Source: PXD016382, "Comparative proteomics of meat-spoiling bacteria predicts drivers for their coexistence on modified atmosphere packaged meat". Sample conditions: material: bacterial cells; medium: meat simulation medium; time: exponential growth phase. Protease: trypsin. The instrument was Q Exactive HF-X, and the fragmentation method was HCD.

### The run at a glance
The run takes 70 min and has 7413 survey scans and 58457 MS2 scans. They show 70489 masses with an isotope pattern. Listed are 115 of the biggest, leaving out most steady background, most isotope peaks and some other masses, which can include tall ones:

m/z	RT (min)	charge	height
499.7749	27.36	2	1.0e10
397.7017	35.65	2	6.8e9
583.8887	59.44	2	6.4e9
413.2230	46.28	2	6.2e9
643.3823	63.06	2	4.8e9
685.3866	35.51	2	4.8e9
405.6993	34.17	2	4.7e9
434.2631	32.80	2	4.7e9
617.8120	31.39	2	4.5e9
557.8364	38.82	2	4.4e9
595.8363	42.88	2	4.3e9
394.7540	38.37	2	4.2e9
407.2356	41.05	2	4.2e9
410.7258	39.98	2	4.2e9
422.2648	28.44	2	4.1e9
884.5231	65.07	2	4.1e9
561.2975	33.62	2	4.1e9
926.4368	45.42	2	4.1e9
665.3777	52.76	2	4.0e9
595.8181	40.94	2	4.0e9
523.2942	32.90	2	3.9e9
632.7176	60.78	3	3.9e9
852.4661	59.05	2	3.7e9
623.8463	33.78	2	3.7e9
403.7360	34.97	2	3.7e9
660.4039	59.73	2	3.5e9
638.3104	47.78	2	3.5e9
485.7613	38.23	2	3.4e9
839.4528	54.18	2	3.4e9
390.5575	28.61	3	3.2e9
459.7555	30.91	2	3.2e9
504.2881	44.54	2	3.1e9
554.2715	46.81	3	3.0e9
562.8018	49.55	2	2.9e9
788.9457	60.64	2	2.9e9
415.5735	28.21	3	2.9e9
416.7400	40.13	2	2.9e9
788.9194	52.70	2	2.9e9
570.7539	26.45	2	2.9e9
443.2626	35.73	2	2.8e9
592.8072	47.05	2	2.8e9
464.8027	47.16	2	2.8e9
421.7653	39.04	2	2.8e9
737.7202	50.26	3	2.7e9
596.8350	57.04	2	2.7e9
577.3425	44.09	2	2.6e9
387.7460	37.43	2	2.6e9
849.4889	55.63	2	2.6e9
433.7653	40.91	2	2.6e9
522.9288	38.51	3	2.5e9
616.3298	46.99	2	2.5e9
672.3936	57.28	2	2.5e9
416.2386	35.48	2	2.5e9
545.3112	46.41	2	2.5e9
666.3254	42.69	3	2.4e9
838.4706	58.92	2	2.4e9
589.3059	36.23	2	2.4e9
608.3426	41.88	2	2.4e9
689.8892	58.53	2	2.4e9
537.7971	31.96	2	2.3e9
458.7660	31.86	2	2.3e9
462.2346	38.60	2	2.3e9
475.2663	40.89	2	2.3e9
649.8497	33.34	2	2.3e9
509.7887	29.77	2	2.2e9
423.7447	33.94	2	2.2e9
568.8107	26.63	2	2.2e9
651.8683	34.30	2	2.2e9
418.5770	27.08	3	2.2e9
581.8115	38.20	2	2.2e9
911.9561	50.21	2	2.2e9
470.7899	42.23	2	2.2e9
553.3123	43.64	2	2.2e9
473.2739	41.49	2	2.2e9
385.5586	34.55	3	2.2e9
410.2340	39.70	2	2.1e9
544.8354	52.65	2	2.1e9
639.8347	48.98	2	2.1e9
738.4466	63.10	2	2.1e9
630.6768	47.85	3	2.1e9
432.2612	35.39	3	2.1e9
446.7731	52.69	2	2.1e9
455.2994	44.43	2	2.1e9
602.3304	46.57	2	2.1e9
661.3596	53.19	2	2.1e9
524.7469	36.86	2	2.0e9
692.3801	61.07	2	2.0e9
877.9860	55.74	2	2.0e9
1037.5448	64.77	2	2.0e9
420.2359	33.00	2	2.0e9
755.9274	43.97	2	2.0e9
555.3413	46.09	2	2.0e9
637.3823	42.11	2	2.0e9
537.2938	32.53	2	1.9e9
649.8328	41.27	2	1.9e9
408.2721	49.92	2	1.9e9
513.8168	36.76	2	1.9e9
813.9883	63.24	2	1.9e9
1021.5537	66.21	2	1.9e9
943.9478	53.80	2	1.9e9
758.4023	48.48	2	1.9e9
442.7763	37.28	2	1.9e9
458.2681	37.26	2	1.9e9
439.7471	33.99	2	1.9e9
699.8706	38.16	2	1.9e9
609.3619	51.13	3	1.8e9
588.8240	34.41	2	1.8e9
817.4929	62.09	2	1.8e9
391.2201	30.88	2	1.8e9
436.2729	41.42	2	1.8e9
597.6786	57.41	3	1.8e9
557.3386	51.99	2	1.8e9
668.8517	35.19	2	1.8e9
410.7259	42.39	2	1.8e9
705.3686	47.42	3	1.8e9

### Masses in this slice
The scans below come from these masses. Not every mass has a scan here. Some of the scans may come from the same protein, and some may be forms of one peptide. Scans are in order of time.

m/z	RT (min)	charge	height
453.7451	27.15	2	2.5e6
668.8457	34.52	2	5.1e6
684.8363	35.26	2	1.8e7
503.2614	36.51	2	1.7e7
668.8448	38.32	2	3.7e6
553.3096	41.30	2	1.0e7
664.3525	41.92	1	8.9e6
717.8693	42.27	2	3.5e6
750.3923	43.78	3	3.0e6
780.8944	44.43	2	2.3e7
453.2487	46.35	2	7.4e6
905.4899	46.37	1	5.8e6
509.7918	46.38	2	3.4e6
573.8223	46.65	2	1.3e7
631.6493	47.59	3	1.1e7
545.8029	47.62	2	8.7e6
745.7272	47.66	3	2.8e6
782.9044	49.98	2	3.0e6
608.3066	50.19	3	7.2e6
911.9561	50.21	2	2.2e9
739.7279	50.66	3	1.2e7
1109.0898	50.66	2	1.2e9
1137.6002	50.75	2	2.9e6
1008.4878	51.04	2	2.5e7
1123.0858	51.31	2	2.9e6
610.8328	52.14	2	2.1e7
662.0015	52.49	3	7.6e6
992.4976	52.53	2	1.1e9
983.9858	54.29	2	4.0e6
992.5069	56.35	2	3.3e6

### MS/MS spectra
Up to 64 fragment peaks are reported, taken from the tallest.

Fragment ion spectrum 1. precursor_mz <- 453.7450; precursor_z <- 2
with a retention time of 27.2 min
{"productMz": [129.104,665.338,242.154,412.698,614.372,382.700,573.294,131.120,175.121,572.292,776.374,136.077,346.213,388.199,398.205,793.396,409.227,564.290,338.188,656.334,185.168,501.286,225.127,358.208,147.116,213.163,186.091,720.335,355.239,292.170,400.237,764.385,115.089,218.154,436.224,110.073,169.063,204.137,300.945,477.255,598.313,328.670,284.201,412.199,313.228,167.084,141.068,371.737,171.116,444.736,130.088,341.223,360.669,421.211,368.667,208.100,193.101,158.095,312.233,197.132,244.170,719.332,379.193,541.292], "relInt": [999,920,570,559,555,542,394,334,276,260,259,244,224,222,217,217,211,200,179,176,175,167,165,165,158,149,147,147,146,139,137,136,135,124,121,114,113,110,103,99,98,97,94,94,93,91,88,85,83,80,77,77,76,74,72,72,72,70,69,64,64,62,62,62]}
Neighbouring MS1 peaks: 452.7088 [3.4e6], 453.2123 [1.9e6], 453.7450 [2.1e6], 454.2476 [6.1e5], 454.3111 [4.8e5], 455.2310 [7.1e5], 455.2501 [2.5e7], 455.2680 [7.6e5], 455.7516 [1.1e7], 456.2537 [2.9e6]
First choice: IQTSMGAAK, 0.99
Assignments: 129.104 -> y1-H2O+, 665.338 -> y7+, 242.154 -> b2+, 776.374 -> y8-NH3+, 346.213 -> y4+, 388.199 -> y8-H2O++, 793.396 -> y8+, 564.290 -> y6+, 225.127 -> b2-NH3+, 147.116 -> y1+, 218.154 -> y2+, 477.255 -> y5+, 444.736 -> precursor-H2O++, 130.088 -> y1-NH3+

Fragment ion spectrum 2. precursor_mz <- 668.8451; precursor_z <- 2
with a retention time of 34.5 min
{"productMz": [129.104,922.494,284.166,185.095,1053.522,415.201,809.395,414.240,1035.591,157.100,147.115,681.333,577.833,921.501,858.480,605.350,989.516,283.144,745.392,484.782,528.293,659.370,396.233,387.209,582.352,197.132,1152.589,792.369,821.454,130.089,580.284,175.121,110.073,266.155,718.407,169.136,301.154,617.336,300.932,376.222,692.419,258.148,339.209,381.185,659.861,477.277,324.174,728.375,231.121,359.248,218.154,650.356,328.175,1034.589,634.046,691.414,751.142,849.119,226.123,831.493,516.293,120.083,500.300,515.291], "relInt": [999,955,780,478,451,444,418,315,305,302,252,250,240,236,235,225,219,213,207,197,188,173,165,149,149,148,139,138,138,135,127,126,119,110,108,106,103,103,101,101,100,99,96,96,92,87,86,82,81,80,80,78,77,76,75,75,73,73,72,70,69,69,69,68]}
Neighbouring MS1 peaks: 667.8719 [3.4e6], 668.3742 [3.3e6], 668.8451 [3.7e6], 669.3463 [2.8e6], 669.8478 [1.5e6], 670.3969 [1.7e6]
First choice: SPVMIQTSM[Oxidation]GAAK, 0.99
Assignments: 129.104 -> y1-H2O+, 284.166 -> b3+, 185.095 -> b2+, 1053.522 -> y10+, 809.395 -> y8+, 157.100 -> a2+, 147.115 -> y1+, 681.333 -> y7+, 858.480 -> y9-CH4SO+, 745.392 -> y8-CH4SO+, 528.293 -> b5+, 1152.589 -> y11+, 792.369 -> y8-NH3+, 130.089 -> y1-NH3+, 580.284 -> y6+, 266.155 -> b3-H2O+, 617.336 -> y7-CH4SO+, 218.154 -> y2+, 328.175 -> int. PVM, 500.300 -> a5+

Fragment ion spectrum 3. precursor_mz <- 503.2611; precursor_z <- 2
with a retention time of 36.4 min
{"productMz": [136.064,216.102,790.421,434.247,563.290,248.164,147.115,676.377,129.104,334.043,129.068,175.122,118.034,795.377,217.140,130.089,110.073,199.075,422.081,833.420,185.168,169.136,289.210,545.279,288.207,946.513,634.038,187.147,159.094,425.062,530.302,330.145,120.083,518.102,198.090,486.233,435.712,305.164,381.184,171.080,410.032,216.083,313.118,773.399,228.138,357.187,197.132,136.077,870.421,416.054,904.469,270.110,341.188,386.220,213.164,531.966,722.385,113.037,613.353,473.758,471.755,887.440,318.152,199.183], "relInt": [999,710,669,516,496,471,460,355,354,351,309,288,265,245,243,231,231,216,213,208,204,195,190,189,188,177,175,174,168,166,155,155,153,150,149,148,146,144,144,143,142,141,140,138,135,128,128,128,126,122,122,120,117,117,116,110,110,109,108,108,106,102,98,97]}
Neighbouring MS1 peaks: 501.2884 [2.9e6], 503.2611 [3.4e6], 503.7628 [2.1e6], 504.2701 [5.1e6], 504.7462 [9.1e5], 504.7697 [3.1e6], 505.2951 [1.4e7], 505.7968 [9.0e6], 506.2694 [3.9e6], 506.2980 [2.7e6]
First choice: TNNLEWTK, 0.99
Assignments: 216.102 -> b2+, 790.421 -> y6+, 434.247 -> y3+, 563.290 -> y4+, 248.164 -> y2+, 147.115 -> y1+, 676.377 -> y5+, 129.104 -> y1-H2O+, 130.089 -> y1-NH3+, 199.075 -> b2-NH3+, 545.279 -> y4-H2O+, 159.094 -> immonium W, 330.145 -> b3+, 198.090 -> b2-H2O+, 313.118 -> b3-NH3+, 773.399 -> y6-NH3+, 904.469 -> y7+, 887.440 -> y7-NH3+

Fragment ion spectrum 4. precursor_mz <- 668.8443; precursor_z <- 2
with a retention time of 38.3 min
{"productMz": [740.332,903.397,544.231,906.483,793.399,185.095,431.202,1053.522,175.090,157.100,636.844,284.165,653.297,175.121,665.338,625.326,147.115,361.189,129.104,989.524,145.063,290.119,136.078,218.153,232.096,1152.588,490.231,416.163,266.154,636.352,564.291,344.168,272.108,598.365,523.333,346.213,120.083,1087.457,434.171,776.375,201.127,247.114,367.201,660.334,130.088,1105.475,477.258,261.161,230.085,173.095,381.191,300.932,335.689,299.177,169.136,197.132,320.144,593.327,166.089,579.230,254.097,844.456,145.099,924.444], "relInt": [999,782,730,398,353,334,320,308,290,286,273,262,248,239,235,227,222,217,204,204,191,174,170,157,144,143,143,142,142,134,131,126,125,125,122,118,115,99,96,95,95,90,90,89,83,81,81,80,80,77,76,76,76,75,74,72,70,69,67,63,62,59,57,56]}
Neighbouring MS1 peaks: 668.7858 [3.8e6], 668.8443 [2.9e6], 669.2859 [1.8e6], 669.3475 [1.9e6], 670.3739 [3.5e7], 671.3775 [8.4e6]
Same precursor as scan 2, but 4 min later. A modification may sit on another residue here, which would move the fragments between the two sites. The peaks in common include that scan's b2+, b3+, y1+, y2+, y10+ and y11+.
First choice: SPVM[Oxidation]IQTSMGAAK, 0.99
Assignments: 906.483 -> y9+, 793.399 -> y8+, 185.095 -> b2+, 431.202 -> b4+, 1053.522 -> y10+, 157.100 -> a2+, 636.844 -> precursor-CH4SO++, 284.165 -> b3+, 665.338 -> y7+, 625.326 -> y12++, 147.115 -> y1+, 129.104 -> y1-H2O+, 989.524 -> y10-CH4SO+, 218.153 -> y2+, 1152.588 -> y11+, 266.154 -> b3-H2O+, 564.291 -> y6+, 344.168 -> int. PVM[Oxidation], 346.213 -> y4+, 776.375 -> y8-NH3+, 201.127 -> y2-NH3+, 367.201 -> b4-CH4SO+, 660.334 -> precursor-NH3++, 130.088 -> y1-NH3+, 477.258 -> y5+, 593.327 -> y12-CH4SO++

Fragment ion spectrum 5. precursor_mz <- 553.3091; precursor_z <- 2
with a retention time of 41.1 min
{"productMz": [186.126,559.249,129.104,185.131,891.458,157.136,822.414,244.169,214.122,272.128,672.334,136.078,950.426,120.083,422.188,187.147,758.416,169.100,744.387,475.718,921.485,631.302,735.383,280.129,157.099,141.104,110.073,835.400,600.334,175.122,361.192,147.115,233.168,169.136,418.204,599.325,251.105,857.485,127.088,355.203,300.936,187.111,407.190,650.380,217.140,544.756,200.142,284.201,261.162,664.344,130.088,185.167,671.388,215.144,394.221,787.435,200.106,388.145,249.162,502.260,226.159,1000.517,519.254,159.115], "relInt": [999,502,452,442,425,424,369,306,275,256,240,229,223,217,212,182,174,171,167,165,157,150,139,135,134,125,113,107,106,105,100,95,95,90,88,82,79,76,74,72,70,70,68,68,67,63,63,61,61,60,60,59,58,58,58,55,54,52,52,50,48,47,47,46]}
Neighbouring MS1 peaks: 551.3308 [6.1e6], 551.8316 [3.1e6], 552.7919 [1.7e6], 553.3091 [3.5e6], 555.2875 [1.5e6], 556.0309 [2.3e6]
First choice: ALVSAEQM[Oxidation]LK, 0.99
Assignments: 129.104 -> y1-H2O+, 185.131 -> b2+, 157.136 -> a2+, 822.414 -> y7+, 758.416 -> y7-CH4SO+, 921.485 -> y8+, 735.383 -> y6+, 147.115 -> y1+, 857.485 -> y8-CH4SO+, 284.201 -> b3+, 664.344 -> y5+, 130.088 -> y1-NH3+, 671.388 -> y6-CH4SO+
Probably mixed in: NVFIEEEPK (2+), giving 214.122 -> b2+, 244.169 -> y2+, 361.192 -> b3+, 502.260 -> y4+, 631.302 -> y5+, 744.387 -> y6+, 891.458 -> y7+

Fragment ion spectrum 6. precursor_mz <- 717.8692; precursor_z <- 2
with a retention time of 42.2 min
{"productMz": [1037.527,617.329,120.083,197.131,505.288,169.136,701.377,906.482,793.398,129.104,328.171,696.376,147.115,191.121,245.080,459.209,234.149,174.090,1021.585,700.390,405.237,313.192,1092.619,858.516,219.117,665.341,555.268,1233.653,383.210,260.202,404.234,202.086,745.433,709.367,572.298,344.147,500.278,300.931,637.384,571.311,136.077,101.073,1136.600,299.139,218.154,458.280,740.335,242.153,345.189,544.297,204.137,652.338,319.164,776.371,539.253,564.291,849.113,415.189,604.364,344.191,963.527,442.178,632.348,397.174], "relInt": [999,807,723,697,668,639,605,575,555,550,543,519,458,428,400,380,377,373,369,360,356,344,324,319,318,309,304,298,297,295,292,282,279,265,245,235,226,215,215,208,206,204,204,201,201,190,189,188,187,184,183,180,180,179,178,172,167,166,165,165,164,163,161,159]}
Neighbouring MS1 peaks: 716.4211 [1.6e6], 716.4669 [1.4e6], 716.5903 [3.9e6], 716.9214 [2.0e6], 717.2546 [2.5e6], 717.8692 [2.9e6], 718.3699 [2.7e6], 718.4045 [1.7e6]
Compared with scan 1, this peptide measures about 528.25 Da heavier. The peaks in common include scan 1's y1+, y2+, y6+, y7+ and y8+.
First choice: NSPVMIQTSMGAAK, 0.99
Assignments: 1037.527 -> y10+, 617.329 -> y12++, 906.482 -> y9+, 793.398 -> y8+, 129.104 -> y1-H2O+, 147.115 -> y1+, 174.090 -> a2+, 665.341 -> y7+, 1233.653 -> y12+, 202.086 -> b2+, 101.073 -> immonium Q, 1136.600 -> y11+, 299.139 -> b3+, 218.154 -> y2+, 652.338 -> y13-NH3++, 776.371 -> y8-NH3+, 564.291 -> y6+

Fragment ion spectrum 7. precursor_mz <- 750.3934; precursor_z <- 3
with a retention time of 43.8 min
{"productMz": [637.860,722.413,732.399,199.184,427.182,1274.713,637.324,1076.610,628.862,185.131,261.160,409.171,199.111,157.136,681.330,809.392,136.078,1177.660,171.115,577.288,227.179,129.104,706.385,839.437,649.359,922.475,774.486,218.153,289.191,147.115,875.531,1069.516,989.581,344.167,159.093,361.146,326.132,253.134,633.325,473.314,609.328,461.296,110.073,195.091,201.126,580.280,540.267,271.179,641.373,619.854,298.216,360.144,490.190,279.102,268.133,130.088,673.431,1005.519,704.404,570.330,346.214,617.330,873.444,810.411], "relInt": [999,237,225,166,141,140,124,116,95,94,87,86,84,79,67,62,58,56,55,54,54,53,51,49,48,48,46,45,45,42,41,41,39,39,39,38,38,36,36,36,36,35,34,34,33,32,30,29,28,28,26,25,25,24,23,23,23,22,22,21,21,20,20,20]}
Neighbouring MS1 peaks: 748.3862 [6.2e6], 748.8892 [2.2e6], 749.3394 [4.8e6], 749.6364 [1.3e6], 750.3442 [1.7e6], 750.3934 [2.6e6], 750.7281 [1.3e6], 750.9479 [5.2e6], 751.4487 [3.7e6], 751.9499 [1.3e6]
Relative to scan 2, the neutral mass is about 912.48 Da heavier. Recurring here: scan 2's y1+, y2+, y6+, y7+ and y8+.
First choice: AILSGAQAANSPVM[Oxidation]IQTSM[Oxidation]GAAK, 0.99
Assignments: 185.131 -> b2+, 157.136 -> a2+, 681.330 -> y7+, 809.392 -> y8+, 129.104 -> y1-H2O+, 922.475 -> y9+, 218.153 -> y2+, 289.191 -> y3+, 147.115 -> y1+, 1069.516 -> y10+, 633.325 -> y12++, 201.126 -> y2-NH3+, 580.280 -> y6+, 271.179 -> y3-H2O+, 641.373 -> b7+, 298.216 -> b3+, 130.088 -> y1-NH3+, 1005.519 -> y10-CH4SO+, 346.214 -> y4+, 617.330 -> y7-CH4SO+
Probably mixed in: LIPTSNTTTVAIAAK (2+), giving 227.179 -> b2+, 473.314 -> y5+, 673.431 -> y7+, 774.486 -> y8+, 875.531 -> y9+, 989.581 -> y10+, 1076.610 -> y11+, 1177.660 -> y12+, 1274.713 -> y13+

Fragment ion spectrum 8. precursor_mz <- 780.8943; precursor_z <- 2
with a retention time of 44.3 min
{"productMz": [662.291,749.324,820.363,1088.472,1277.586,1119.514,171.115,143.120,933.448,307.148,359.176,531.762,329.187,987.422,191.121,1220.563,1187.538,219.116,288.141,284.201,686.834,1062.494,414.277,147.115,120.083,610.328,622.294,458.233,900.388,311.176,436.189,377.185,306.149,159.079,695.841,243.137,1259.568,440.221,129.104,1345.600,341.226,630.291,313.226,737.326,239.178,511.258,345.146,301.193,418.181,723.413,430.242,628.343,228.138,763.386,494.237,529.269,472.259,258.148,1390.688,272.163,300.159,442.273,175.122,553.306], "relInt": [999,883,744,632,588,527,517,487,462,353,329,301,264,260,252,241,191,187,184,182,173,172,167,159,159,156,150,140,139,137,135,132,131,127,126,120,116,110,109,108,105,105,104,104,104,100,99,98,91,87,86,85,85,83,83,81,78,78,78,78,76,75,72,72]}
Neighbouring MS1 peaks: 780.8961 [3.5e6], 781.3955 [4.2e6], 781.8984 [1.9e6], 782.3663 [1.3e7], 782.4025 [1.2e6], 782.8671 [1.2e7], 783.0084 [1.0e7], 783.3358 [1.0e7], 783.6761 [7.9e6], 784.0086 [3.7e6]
First choice: GIIGTGELASPEEC[Carbamidomethyl]K, 0.99
Assignments: 662.291 -> y5+, 749.324 -> y6+, 820.363 -> y7+, 1277.586 -> y12+, 1119.514 -> y10+, 171.115 -> b2+, 143.120 -> a2+, 933.448 -> y8+, 307.148 -> y2+, 329.187 -> int. IGTG, 1220.563 -> y11+, 284.201 -> b3+, 686.834 -> y13-H2O++, 1062.494 -> y9+, 414.277 -> a5+, 147.115 -> y1+, 610.328 -> b7-H2O+, 436.189 -> y3+, 159.079 -> int. GT, 695.841 -> y13++, 243.137 -> int. EL, 1259.568 -> y12-H2O+, 129.104 -> y1-H2O+, 341.226 -> b4+, 630.291 -> y12-H2O++, 313.226 -> a4+, 345.146 -> int. GTGE, 418.181 -> y3-H2O+, 723.413 -> b8-H2O+, 628.343 -> b7+, 272.163 -> int. IGT, 300.159 -> int. GEL, 442.273 -> b5+

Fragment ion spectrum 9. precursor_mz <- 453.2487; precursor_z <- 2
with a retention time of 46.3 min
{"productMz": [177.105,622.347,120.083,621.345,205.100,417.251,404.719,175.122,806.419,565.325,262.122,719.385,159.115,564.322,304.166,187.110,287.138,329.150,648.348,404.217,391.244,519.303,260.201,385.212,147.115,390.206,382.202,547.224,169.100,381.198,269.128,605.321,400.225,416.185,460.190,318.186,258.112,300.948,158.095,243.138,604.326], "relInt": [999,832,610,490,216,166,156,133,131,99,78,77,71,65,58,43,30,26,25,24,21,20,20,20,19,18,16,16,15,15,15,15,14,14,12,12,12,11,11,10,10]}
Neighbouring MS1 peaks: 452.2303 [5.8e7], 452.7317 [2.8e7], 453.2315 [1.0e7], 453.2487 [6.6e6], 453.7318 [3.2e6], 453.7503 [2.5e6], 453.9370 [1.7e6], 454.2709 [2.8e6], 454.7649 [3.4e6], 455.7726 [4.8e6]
First choice: VSAEQMLK, 0.90
Assignments: 806.419 -> y7+, 719.385 -> y6+, 159.115 -> a2+, 187.110 -> b2+, 648.348 -> y5+, 391.244 -> y3+, 519.303 -> y4+, 260.201 -> y2+, 147.115 -> y1+, 169.100 -> b2-H2O+

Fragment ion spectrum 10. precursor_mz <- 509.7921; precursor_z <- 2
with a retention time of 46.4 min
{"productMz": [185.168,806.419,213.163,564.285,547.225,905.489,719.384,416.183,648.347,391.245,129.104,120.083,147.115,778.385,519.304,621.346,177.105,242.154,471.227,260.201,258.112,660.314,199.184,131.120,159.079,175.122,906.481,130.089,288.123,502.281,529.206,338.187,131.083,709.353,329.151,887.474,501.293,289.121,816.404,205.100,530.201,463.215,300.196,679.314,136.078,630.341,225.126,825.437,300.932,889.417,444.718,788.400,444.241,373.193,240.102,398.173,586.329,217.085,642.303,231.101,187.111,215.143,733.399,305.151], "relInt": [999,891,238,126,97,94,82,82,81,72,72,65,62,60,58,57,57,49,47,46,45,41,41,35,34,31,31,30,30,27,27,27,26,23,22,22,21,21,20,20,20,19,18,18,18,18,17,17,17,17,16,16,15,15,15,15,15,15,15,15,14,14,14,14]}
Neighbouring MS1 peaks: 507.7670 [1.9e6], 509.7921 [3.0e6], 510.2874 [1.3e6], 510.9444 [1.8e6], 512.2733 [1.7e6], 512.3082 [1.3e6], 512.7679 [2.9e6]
Relative to scan 9, this peptide measures about 113.09 Da heavier. The two peak together, so the shorter may have broken off the longer in the ion source. Shared peaks include scan 9's y1+, y2+, y3+, y4+, y5+, y6+ and y7+. Shifted by that mass: scan 9's b2+ to 300.196 (b3+ here).
First choice: LVSAEQMLK, 0.99
Assignments: 185.168 -> a2+, 806.419 -> y7+, 213.163 -> b2+, 905.489 -> y8+, 719.384 -> y6+, 416.183 -> int. SAEQ, 648.347 -> y5+, 391.245 -> y3+, 129.104 -> y1-H2O+, 147.115 -> y1+, 519.304 -> y4+, 260.201 -> y2+, 258.112 -> int. EQ, 159.079 -> int. SA, 130.089 -> y1-NH3+, 288.123 -> int. SAE, 502.281 -> y4-NH3+, 131.083 -> int. SA-CO, 329.151 -> int. AEQ, 887.474 -> y8-H2O+, 501.293 -> y4-H2O+, 300.196 -> b3+, 630.341 -> y5-H2O+, 444.241 -> y8-H2O++, 373.193 -> int. QML, 240.102 -> int. EQ-H2O, 187.111 -> int. VS

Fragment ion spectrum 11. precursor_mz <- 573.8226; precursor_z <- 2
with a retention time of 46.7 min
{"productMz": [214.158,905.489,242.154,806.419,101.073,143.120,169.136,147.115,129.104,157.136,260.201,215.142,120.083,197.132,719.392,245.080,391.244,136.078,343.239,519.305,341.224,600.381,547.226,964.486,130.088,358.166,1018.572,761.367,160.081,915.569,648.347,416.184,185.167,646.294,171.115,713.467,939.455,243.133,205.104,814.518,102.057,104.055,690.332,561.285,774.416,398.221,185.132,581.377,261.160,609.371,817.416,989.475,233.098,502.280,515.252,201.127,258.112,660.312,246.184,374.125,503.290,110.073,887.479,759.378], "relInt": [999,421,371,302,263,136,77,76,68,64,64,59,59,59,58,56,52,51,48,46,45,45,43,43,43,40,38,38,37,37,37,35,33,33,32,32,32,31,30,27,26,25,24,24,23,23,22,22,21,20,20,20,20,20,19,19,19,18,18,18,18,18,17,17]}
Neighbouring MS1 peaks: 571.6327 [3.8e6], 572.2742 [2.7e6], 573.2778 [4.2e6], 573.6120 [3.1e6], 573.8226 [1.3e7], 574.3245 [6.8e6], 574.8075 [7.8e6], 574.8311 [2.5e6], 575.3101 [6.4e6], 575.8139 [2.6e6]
Compared with scan 10, the neutral mass is about 128.06 Da heavier. Recurring here: that scan's y1+, y2+, y3+, y4+, y5+, y6+, y7+ and y8+. Shifted by that mass: that scan's b2+ to 341.224 (b3+ here).
First choice: [Carbamidomethyl]-ALVSAEQMLK, 0.80
Assignments: 214.158 -> a2+, 905.489 -> y8+, 242.154 -> b2+, 806.419 -> y7+, 101.073 -> a1+, 147.115 -> y1+, 129.104 -> y1-H2O+, 260.201 -> y2+, 719.392 -> y6+, 391.244 -> y3+, 519.305 -> y4+, 341.224 -> b3+, 130.088 -> y1-NH3+, 1018.572 -> y9+, 648.347 -> y5+, 416.184 -> int. SAEQ, 102.057 -> immonium E, 104.055 -> immonium M, 502.280 -> y4-NH3+, 258.112 -> int. EQ, 887.479 -> y8-H2O+

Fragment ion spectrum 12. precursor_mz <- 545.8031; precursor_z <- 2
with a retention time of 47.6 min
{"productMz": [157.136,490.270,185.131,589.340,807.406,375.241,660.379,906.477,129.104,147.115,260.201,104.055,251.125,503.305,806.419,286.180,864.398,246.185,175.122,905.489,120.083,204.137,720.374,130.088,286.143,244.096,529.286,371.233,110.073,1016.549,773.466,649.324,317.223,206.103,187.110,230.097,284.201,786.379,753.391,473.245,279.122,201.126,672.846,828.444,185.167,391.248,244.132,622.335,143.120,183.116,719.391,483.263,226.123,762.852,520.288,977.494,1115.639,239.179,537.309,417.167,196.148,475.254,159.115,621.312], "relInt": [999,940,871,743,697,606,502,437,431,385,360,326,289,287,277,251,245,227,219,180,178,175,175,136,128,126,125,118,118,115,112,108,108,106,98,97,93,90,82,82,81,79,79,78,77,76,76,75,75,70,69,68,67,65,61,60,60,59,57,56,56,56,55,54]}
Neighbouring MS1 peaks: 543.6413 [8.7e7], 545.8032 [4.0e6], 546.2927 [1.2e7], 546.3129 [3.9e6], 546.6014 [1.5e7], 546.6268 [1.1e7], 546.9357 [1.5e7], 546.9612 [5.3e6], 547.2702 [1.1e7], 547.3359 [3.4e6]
Compared with scan 5, the neutral mass is about 15.01 Da lighter. Shared peaks include scan 5's b2+, b3+ and y1+. Moved by the same mass: scan 5's y5+ to 649.324, y6+ to 720.374, y7+ to 807.406, y8+ to 906.477.
First choice: ALVSAEQ[Deamidated]MLK, 0.99
Assignments: 157.136 -> a2+, 185.131 -> b2+, 807.406 -> y7+, 906.477 -> y8+, 129.104 -> y1-H2O+, 147.115 -> y1+, 260.201 -> y2+, 104.055 -> immonium M, 720.374 -> y6+, 130.088 -> y1-NH3+, 371.233 -> b4+, 649.324 -> y5+, 284.201 -> b3+, 391.248 -> y3+, 520.288 -> y4+, 417.167 -> int. SAEQ[Deamidated]

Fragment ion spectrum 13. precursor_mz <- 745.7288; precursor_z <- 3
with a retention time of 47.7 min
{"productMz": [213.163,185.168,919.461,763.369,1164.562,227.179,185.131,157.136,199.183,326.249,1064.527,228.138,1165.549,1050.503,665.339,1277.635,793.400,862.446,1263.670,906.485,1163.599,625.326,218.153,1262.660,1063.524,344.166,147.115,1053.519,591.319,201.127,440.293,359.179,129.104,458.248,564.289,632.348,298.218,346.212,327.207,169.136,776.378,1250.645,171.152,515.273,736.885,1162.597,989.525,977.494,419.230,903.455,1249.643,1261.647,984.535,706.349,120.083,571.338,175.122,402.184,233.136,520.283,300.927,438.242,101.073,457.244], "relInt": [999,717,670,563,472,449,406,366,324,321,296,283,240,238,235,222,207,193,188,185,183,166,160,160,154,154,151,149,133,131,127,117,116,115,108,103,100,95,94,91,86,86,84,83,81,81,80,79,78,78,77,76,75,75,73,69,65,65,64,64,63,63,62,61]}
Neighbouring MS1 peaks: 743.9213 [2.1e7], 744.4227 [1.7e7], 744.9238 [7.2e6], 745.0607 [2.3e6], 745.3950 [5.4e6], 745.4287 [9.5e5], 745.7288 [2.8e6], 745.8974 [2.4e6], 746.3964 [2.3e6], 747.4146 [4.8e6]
First choice: AILSGAQAANSPVM[Oxidation]IQTSMGAAK selected as M+2, 0.95
Assignments: 185.131 -> b2+, 157.136 -> a2+, 665.339 -> y7+, 793.400 -> y8+, 906.485 -> y9+, 625.326 -> y12++, 218.153 -> y2+, 147.115 -> y1+, 1053.519 -> y10+, 201.127 -> y2-NH3+, 129.104 -> y1-H2O+, 564.289 -> y6+, 298.218 -> b3+, 346.212 -> y4+, 776.378 -> y8-NH3+, 1250.645 -> y12+ isotope, 989.525 -> y10-CH4SO+, 1249.643 -> y12+, 101.073 -> immonium Q

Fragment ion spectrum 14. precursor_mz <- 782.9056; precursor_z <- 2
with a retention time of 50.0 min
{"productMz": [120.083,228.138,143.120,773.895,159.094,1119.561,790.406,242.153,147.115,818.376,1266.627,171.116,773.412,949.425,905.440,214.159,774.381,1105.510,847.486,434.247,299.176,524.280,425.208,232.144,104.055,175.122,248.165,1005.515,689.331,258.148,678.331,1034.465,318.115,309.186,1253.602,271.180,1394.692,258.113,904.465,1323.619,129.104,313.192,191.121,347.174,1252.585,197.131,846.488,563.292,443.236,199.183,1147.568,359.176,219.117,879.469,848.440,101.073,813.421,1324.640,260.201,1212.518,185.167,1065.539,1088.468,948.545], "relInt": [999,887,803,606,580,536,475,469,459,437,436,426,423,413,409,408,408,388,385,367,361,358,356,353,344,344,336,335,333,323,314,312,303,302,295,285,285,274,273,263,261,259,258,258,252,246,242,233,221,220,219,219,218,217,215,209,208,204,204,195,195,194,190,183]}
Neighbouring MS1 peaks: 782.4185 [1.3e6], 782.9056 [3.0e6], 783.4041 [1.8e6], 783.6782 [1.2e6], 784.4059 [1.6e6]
Compared with scan 3, the neutral mass is about 559.29 Da heavier. The peaks in common include scan 3's y1+, y2+, y3+, y4+ and y7+.
First choice: AVGAFNTNNLEWTK, 0.99
Assignments: 120.083 -> immonium F, 228.138 -> b3+, 143.120 -> a2+, 773.895 -> precursor-H2O++, 159.094 -> immonium W, 1119.561 -> y9+, 147.115 -> y1+, 1266.627 -> y10+, 171.116 -> b2+, 434.247 -> y3+, 299.176 -> b4+, 248.165 -> y2+, 1005.515 -> y8+, 689.331 -> y12-NH3++, 271.180 -> a4+, 1394.692 -> y12+, 904.465 -> y7+, 129.104 -> y1-H2O+, 191.121 -> int. AF-CO, 563.292 -> y4+, 219.117 -> int. AF

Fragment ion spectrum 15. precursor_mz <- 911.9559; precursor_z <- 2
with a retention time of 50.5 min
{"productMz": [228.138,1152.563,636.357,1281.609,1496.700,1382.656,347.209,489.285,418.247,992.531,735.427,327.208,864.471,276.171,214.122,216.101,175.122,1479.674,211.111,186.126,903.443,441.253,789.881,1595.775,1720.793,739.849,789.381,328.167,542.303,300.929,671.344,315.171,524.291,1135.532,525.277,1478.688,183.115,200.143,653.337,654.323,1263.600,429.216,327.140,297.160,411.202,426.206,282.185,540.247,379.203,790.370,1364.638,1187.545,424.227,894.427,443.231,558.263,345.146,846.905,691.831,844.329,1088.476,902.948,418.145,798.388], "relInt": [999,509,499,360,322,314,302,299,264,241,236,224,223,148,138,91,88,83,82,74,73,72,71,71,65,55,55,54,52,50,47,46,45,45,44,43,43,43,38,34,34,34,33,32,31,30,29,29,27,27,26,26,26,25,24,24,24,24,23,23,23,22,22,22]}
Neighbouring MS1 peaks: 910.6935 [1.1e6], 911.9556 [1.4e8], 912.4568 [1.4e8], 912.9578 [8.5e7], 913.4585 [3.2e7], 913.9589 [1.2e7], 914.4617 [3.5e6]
First choice: INVNTEC[Carbamidomethyl]QEVFAAATR, 0.99
Assignments: 228.138 -> b2+, 1152.563 -> y10+, 636.357 -> y6+, 1281.609 -> y11+, 1496.700 -> y13+, 1382.656 -> y12+, 347.209 -> y3+, 489.285 -> y5+, 418.247 -> y4+, 992.531 -> y9+, 735.427 -> y7+, 327.208 -> b3+, 864.471 -> y8+, 276.171 -> y2+, 214.122 -> int. NV, 216.101 -> int. NT, 175.122 -> y1+, 1479.674 -> y13-NH3+, 211.111 -> b2-NH3+, 186.126 -> int. NV-CO, 903.443 -> precursor-NH3++, 441.253 -> b4+, 789.881 -> y14-NH3++, 1595.775 -> y14+, 739.849 -> y13-H2O++, 789.381 -> y14-H2O++, 328.167 -> int. NVN, 542.303 -> b5+, 671.344 -> b6+, 315.171 -> int. VNT, 524.291 -> b5-H2O+, 1135.532 -> y10-NH3+, 525.277 -> b5-NH3+, 1478.688 -> y13-H2O+, 200.143 -> a2+, 653.337 -> b6-H2O+, 654.323 -> b6-NH3+, 1263.600 -> y11-H2O+, 429.216 -> int. NVNT, 297.160 -> int. VNT-H2O, 1364.638 -> y12-H2O+, 1187.545 -> b10+, 424.227 -> b4-NH3+, 345.146 -> int. NTE, 846.905 -> y15-NH3++, 691.831 -> y12++, 1088.476 -> b9+, 902.948 -> precursor-H2O++, 418.145 -> int. EC[Carbamidomethyl]Q, 798.388 -> y14++

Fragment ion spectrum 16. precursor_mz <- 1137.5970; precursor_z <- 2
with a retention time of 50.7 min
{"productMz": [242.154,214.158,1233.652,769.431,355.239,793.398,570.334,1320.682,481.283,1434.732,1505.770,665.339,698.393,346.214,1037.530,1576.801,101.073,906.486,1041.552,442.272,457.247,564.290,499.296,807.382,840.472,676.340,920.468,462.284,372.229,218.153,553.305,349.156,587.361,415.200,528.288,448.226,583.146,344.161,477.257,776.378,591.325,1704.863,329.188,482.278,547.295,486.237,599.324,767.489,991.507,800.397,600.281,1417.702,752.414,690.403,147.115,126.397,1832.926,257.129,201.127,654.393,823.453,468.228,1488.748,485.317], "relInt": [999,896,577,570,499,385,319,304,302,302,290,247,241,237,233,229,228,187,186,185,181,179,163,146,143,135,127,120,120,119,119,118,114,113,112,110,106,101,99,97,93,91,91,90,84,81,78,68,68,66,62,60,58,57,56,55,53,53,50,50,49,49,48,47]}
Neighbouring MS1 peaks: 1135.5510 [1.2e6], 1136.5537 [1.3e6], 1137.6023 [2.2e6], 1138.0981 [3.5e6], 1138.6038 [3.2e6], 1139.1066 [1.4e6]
Relative to scan 7, this peptide measures about 25.02 Da heavier. Shared peaks include scan 7's y1+, y2+ and y4+.
First choice: [Carbamidomethyl]-AILSGAQAANSPVMIQTSMGAAK, 0.75
Assignments: 242.154 -> b2+, 214.158 -> a2+, 1233.652 -> y12+, 769.431 -> b8+, 355.239 -> b3+, 793.398 -> y8+, 570.334 -> b6+, 1320.682 -> y13+, 481.283 -> b5-H2O+, 1434.732 -> y14+, 1505.770 -> y15+, 665.339 -> y7+, 698.393 -> b7+, 346.214 -> y4+, 1037.530 -> y10+, 1576.801 -> y16+, 101.073 -> a1+, 906.486 -> y9+, 1041.552 -> b11+, 442.272 -> b4+, 564.290 -> y6+, 499.296 -> b5+, 840.472 -> b9+, 218.153 -> y2+, 344.161 -> int. SGAQ, 477.257 -> y5+, 776.378 -> y8-NH3+, 1704.863 -> y17+, 329.188 -> y4-NH3+, 1417.702 -> y14-NH3+, 147.115 -> y1+, 1832.926 -> y19+, 257.129 -> int. GAQ, 201.127 -> y2-NH3+, 1488.748 -> y15-NH3+

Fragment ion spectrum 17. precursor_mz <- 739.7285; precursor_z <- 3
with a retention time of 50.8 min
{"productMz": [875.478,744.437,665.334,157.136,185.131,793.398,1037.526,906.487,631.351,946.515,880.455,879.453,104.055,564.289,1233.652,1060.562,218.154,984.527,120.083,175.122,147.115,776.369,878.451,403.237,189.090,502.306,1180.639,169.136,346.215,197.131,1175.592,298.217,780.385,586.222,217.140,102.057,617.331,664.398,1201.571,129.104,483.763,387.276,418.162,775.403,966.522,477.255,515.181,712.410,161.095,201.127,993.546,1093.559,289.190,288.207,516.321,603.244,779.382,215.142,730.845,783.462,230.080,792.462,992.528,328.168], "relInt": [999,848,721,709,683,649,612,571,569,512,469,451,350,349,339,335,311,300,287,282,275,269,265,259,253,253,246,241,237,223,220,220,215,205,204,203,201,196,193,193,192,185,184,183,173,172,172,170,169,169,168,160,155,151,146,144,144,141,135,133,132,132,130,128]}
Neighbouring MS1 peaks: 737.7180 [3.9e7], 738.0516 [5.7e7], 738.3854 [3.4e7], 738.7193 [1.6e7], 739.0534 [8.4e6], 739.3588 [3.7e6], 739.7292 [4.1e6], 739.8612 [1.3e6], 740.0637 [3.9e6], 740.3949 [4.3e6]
Against scan 7, this peptide measures about 31.99 Da lighter. The peaks in common include that scan's b2+, b3+, y1+, y2+, y3+ and y4+. Shifted by that mass, divided by the ion's charge: that scan's y10+ to 1037.526, y12++ to 617.331.
First choice: AILSGAQAANSPVMIQTSMGAAK, 0.99
Assignments: 665.334 -> y7+, 157.136 -> a2+, 185.131 -> b2+, 793.398 -> y8+, 1037.526 -> y10+, 906.487 -> y9+, 879.453 -> y18-H2O++, 104.055 -> immonium M, 564.289 -> y6+, 1233.652 -> y12+, 218.154 -> y2+, 984.527 -> b11+, 147.115 -> y1+, 776.369 -> y8-NH3+, 189.090 -> int. TS, 1180.639 -> b13+, 169.136 -> int. PV-CO, 346.215 -> y4+, 197.131 -> int. PV, 298.217 -> b3+, 780.385 -> y16-NH3++, 617.331 -> y12++, 129.104 -> y1-H2O+, 966.522 -> b11-H2O+, 477.255 -> y5+, 712.410 -> b8+, 161.095 -> int. TS-CO, 201.127 -> y2-NH3+, 289.190 -> y3+, 328.168 -> int. GAQA

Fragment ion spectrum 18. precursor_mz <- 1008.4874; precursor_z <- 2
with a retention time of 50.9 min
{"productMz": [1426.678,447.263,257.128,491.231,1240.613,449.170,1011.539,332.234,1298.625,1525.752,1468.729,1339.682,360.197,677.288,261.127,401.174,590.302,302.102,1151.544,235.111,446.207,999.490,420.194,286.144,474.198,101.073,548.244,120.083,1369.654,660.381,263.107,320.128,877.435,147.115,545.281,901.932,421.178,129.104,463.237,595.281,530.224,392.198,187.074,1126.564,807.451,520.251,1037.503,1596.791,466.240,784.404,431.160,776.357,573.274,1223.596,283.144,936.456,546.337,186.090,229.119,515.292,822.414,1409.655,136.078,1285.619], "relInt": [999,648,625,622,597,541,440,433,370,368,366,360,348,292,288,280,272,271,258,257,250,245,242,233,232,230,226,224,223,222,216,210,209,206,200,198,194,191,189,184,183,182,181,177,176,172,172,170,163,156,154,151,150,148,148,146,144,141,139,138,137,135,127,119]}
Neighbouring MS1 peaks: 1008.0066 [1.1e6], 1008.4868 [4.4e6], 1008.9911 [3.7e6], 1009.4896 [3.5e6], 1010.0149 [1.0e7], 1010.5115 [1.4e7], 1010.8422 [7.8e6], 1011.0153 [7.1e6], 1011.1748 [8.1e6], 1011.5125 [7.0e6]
First choice: AGQYAVGAFNTNNLEW[Dioxidation]TK, 0.90
Assignments: 1426.678 -> y12+, 257.128 -> b3+, 491.231 -> b5+, 449.170 -> int. EW[Dioxidation]T, 1298.625 -> y10+, 1525.752 -> y13+, 590.302 -> b6+, 1151.544 -> y9+, 999.490 -> precursor-H2O++, 420.194 -> b4+, 101.073 -> a2+, 120.083 -> immonium F, 1369.654 -> y11+, 147.115 -> y1+, 129.104 -> y1-H2O+, 463.237 -> a5+, 595.281 -> y4+, 392.198 -> a4+, 1037.503 -> y8+, 1596.791 -> y14+, 466.240 -> y3+, 431.160 -> int. EW[Dioxidation]T-H2O, 573.274 -> b6-NH3+, 936.456 -> y7+, 822.414 -> y6+, 1409.655 -> y12-NH3+, 136.078 -> immonium Y

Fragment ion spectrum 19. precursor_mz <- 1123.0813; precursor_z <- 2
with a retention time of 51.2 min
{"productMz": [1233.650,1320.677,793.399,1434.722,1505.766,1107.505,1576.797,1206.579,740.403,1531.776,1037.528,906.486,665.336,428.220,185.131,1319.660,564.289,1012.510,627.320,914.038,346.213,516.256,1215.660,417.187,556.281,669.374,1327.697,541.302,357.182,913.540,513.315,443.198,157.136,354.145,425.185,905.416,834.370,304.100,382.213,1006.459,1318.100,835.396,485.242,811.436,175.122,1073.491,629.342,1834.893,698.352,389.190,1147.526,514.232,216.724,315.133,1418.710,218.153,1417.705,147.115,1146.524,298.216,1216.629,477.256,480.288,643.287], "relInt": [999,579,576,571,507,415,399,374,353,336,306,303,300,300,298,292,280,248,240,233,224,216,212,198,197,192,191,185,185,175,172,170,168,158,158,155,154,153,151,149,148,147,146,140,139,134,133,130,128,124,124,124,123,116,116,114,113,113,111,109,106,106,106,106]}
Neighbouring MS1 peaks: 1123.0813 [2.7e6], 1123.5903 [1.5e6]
Against scan 17, this peptide measures about 27.98 Da heavier. The peaks in common include that scan's y4+, y5+, y6+, y7+, y8+, y9+, y10+ and y12+. Moved by the same mass: scan 17's b8+ to 740.403, b11+ to 1012.510.
First choice: AILS[Formyl]GAQAANSPVMIQTSMGAAK, 0.85
Assignments: 1233.650 -> y12+, 1320.677 -> y13+, 793.399 -> y8+, 1434.722 -> y14+, 1505.766 -> y15+, 1576.797 -> y16+, 740.403 -> b8+, 1037.528 -> y10+, 906.486 -> y9+, 665.336 -> y7+, 185.131 -> b2+, 564.289 -> y6+, 1012.510 -> b11+, 346.213 -> y4+, 541.302 -> b6+, 357.182 -> int. LS[Formyl]GA, 157.136 -> a2+, 811.436 -> b9+, 1418.710 -> y14-NH3+ isotope, 218.153 -> y2+, 1417.705 -> y14-NH3+, 147.115 -> y1+, 298.216 -> b3+, 1216.629 -> y12-NH3+, 477.256 -> y5+

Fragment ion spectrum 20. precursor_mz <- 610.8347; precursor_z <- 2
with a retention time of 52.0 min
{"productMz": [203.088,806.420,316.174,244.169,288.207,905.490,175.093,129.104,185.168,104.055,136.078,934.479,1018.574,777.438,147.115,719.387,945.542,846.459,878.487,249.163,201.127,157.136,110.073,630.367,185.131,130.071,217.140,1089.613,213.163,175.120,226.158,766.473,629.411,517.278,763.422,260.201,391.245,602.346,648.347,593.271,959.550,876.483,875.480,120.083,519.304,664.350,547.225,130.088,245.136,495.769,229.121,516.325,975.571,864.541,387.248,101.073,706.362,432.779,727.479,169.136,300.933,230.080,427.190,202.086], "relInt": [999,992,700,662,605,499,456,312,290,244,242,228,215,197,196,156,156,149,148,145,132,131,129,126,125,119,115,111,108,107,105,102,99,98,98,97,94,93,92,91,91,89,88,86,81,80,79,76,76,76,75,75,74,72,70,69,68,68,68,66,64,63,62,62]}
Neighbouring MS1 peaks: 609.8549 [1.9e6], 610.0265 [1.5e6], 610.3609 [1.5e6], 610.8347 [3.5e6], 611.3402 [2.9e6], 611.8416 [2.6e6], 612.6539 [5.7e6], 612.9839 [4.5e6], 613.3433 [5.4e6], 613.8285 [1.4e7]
Relative to scan 10, this peptide measures about 202.09 Da heavier. The peaks in common include that scan's y1+, y2+, y3+, y4+, y5+, y6+, y7+ and y8+.
First choice: MALVSAEQMLK, 0.99
Assignments: 203.088 -> b2+, 806.420 -> y7+, 316.174 -> b3+, 905.490 -> y8+, 175.093 -> a2+, 129.104 -> y1-H2O+, 185.168 -> int. LV-CO, 104.055 -> immonium M, 1018.574 -> y9+, 147.115 -> y1+, 719.387 -> y6+, 157.136 -> int. AL-CO, 185.131 -> int. AL, 217.140 -> int. ML-CO, 1089.613 -> y10+, 213.163 -> int. LV, 260.201 -> y2+, 391.245 -> y3+, 648.347 -> y5+, 519.304 -> y4+, 130.088 -> y1-NH3+, 245.136 -> int. ML, 101.073 -> immonium Q

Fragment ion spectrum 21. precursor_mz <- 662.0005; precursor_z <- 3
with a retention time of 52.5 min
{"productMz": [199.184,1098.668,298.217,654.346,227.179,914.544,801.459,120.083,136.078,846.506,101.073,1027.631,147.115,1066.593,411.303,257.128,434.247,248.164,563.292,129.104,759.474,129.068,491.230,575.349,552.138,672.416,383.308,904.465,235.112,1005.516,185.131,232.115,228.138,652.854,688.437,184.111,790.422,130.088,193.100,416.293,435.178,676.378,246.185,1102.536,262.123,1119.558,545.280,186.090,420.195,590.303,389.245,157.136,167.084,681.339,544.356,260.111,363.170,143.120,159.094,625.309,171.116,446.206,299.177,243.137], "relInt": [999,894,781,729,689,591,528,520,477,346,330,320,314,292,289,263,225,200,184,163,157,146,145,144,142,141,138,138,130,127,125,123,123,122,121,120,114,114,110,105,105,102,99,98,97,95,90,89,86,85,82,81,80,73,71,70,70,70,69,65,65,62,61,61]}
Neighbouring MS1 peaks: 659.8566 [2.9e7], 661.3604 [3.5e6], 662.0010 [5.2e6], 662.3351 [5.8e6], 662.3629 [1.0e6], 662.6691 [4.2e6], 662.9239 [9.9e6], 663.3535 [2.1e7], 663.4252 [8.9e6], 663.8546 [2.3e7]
Relative to scan 18, the neutral mass is about 31.98 Da lighter. The peaks in common include that scan's b3+, b4+, b5+, b6+ and y1+. Shifted by that mass: scan 18's y4+ to 563.292, y6+ to 790.422, y7+ to 904.465, y8+ to 1005.516, y9+ to 1119.558.
First choice: AGQYAVGAFNTNNLEWTK, 0.99
Assignments: 120.083 -> immonium F, 136.078 -> immonium Y, 101.073 -> a2+, 147.115 -> y1+, 257.128 -> b3+, 434.247 -> y3+, 248.164 -> y2+, 563.292 -> y4+, 129.104 -> y1-H2O+, 129.068 -> b2+, 491.230 -> b5+, 904.465 -> y7+, 1005.516 -> y8+, 228.138 -> int. AVG, 790.422 -> y6+, 130.088 -> y1-NH3+, 676.378 -> y5+, 1102.536 -> y9-NH3+, 1119.558 -> y9+, 545.280 -> y4-H2O+, 420.195 -> b4+, 590.303 -> b6+, 363.170 -> int. QYA, 159.094 -> immonium W, 625.309 -> y10-NH3++, 299.177 -> int. AVGA
Probably mixed in: IIALIEQQGIVK (2+), giving 227.179 -> b2+, 246.185 -> y2+, 298.217 -> b3+, 411.303 -> b4+, 416.293 -> y4+, 544.356 -> y5+, 672.416 -> y6+, 801.459 -> y7+, 914.544 -> y8+, 1027.631 -> y9+, 1098.668 -> y10+

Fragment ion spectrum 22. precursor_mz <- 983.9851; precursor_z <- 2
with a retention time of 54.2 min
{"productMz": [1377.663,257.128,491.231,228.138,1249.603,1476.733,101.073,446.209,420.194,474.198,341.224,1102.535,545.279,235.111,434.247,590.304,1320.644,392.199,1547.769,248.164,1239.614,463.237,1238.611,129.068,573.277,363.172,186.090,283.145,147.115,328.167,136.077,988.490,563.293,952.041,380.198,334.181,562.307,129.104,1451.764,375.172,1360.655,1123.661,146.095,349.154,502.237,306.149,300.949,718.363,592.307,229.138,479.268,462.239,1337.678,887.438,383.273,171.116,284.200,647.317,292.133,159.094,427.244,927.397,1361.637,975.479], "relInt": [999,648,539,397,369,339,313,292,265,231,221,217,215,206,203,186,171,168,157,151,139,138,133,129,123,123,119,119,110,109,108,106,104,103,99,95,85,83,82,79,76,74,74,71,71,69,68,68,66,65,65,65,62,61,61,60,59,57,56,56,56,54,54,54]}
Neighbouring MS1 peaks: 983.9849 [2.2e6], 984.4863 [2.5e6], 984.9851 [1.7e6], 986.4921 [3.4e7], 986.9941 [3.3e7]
First choice: AGQYAVGAFNTNN[Ammonia-loss]LEWTK, 0.35 / AGQYAVGAFNTN[Ammonia-loss]NLEWTK, 0.35
The doubt is over which residue is modified.
Assignments (best match): 1377.663 -> y12+, 257.128 -> b3+, 491.231 -> b5+, 228.138 -> int. AVG, 1249.603 -> y10+, 1476.733 -> y13+, 101.073 -> a2+, 420.194 -> b4+, 1102.535 -> y9+, 545.279 -> y4-H2O+, 235.111 -> int. YA, 434.247 -> y3+, 590.304 -> b6+, 1320.644 -> y11+, 392.199 -> a4+, 1547.769 -> y14+, 248.164 -> y2+, 463.237 -> a5+, 129.068 -> b2+, 573.277 -> b6-NH3+, 363.172 -> int. QYA, 186.090 -> int. GQ, 147.115 -> y1+, 136.077 -> immonium Y, 988.490 -> y8+, 563.293 -> y4+, 334.181 -> int. YAV, 562.307 -> a6+, 129.104 -> y1-H2O+, 349.154 -> int. GQY, 718.363 -> b8+, 462.239 -> int. QYAV, 887.438 -> y7+, 171.116 -> int. AV, 292.133 -> int. QY, 159.094 -> immonium W

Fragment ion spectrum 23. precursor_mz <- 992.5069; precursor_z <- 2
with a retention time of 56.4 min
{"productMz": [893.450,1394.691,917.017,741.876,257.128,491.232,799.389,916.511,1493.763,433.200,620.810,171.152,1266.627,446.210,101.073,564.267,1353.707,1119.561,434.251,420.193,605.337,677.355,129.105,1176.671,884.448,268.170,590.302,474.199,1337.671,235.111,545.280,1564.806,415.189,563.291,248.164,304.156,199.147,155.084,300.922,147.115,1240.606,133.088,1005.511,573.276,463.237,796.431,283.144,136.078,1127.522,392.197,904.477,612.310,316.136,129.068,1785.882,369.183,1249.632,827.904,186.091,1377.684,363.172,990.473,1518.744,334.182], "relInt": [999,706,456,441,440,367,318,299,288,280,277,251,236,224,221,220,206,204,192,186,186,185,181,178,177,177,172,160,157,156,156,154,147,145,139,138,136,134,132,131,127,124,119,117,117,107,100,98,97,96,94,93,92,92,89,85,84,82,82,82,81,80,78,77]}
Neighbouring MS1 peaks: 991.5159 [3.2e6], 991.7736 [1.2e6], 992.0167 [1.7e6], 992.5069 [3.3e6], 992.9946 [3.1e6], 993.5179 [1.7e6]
Same neutral mass as scan 21, in a different charge state, but 4 min later. Shared peaks include scan 21's b5+, b6+, y1+, y2+, y3+, y4+, y8+ and y9+.
First choice: AGQYAVGAFNTNNLEWTK, 0.90
Assignments: 1394.691 -> y12+, 257.128 -> b3+, 491.232 -> b5+, 1493.763 -> y13+, 1266.627 -> y10+, 101.073 -> a2+, 1119.561 -> y9+, 434.251 -> y3+, 420.193 -> b4+, 129.105 -> y1-H2O+, 590.302 -> b6+, 1337.671 -> y11+, 545.280 -> y4-H2O+, 1564.806 -> y14+, 563.291 -> y4+, 248.164 -> y2+, 147.115 -> y1+, 1005.511 -> y8+, 573.276 -> b6-NH3+, 463.237 -> a5+, 136.078 -> immonium Y, 392.197 -> a4+, 129.068 -> b2+, 363.172 -> int. QYA, 334.182 -> int. YAV

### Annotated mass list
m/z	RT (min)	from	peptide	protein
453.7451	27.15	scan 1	IQTSMGAAK	fba
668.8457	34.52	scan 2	SPVMIQTSM[Oxidation]GAAK	fba
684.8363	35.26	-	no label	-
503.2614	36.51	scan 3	TNNLEWTK	fba
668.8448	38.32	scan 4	SPVM[Oxidation]IQTSMGAAK	fba
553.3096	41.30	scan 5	ALVSAEQM[Oxidation]LK	fba
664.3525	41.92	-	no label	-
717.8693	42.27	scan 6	NSPVMIQTSMGAAK	fba
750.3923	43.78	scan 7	AILSGAQAANSPVM[Oxidation]IQTSM[Oxidation]GAAK	fba
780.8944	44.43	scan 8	GIIGTGELASPEEC[Carbamidomethyl]K	fba
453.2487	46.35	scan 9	VSAEQMLK	fba
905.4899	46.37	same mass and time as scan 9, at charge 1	VSAEQMLK	fba
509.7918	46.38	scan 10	LVSAEQMLK	fba
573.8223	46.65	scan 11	[Carbamidomethyl]-ALVSAEQMLK (uncertain)	fba, if the peptide is right
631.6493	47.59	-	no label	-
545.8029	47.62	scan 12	ALVSAEQ[Deamidated]MLK	fba
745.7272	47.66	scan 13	AILSGAQAANSPVM[Oxidation]IQTSMGAAK selected as M+2	fba
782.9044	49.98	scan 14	AVGAFNTNNLEWTK	fba
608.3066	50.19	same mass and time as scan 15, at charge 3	INVNTEC[Carbamidomethyl]QEVFAAATR	fba
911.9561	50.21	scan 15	INVNTEC[Carbamidomethyl]QEVFAAATR	fba
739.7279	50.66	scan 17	AILSGAQAANSPVMIQTSMGAAK	fba
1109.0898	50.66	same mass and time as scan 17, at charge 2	AILSGAQAANSPVMIQTSMGAAK	fba
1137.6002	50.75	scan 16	[Carbamidomethyl]-AILSGAQAANSPVMIQTSMGAAK (uncertain)	fba, if the peptide is right
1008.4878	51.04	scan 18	AGQYAVGAFNTNNLEW[Dioxidation]TK	fba
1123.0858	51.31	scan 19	AILS[Formyl]GAQAANSPVMIQTSMGAAK	fba
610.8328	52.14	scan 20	MALVSAEQMLK	fba
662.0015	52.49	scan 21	AGQYAVGAFNTNNLEWTK	fba
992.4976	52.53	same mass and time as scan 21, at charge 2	AGQYAVGAFNTNNLEWTK	fba
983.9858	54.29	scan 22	AGQYAVGAFNTNN[Ammonia-loss]LEWTK (only a guess)	fba, if the peptide is right
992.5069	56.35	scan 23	AGQYAVGAFNTNNLEWTK	fba

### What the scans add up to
- Scans 1, 2, 3, 4, 5, 6, 7, 8, 9, 10, 12, 13, 14, 15, 17, 18, 19, 20, 21 and 23: 13 peptides of Fructose-1,6-bisphosphate aldolase, class II (fba, A0A1D2LKQ5). These scans cover residues 1-11, 15-55, 146-160 and 229-244 of its 288 residues. Scans 11, 16 and 22 may belong here too.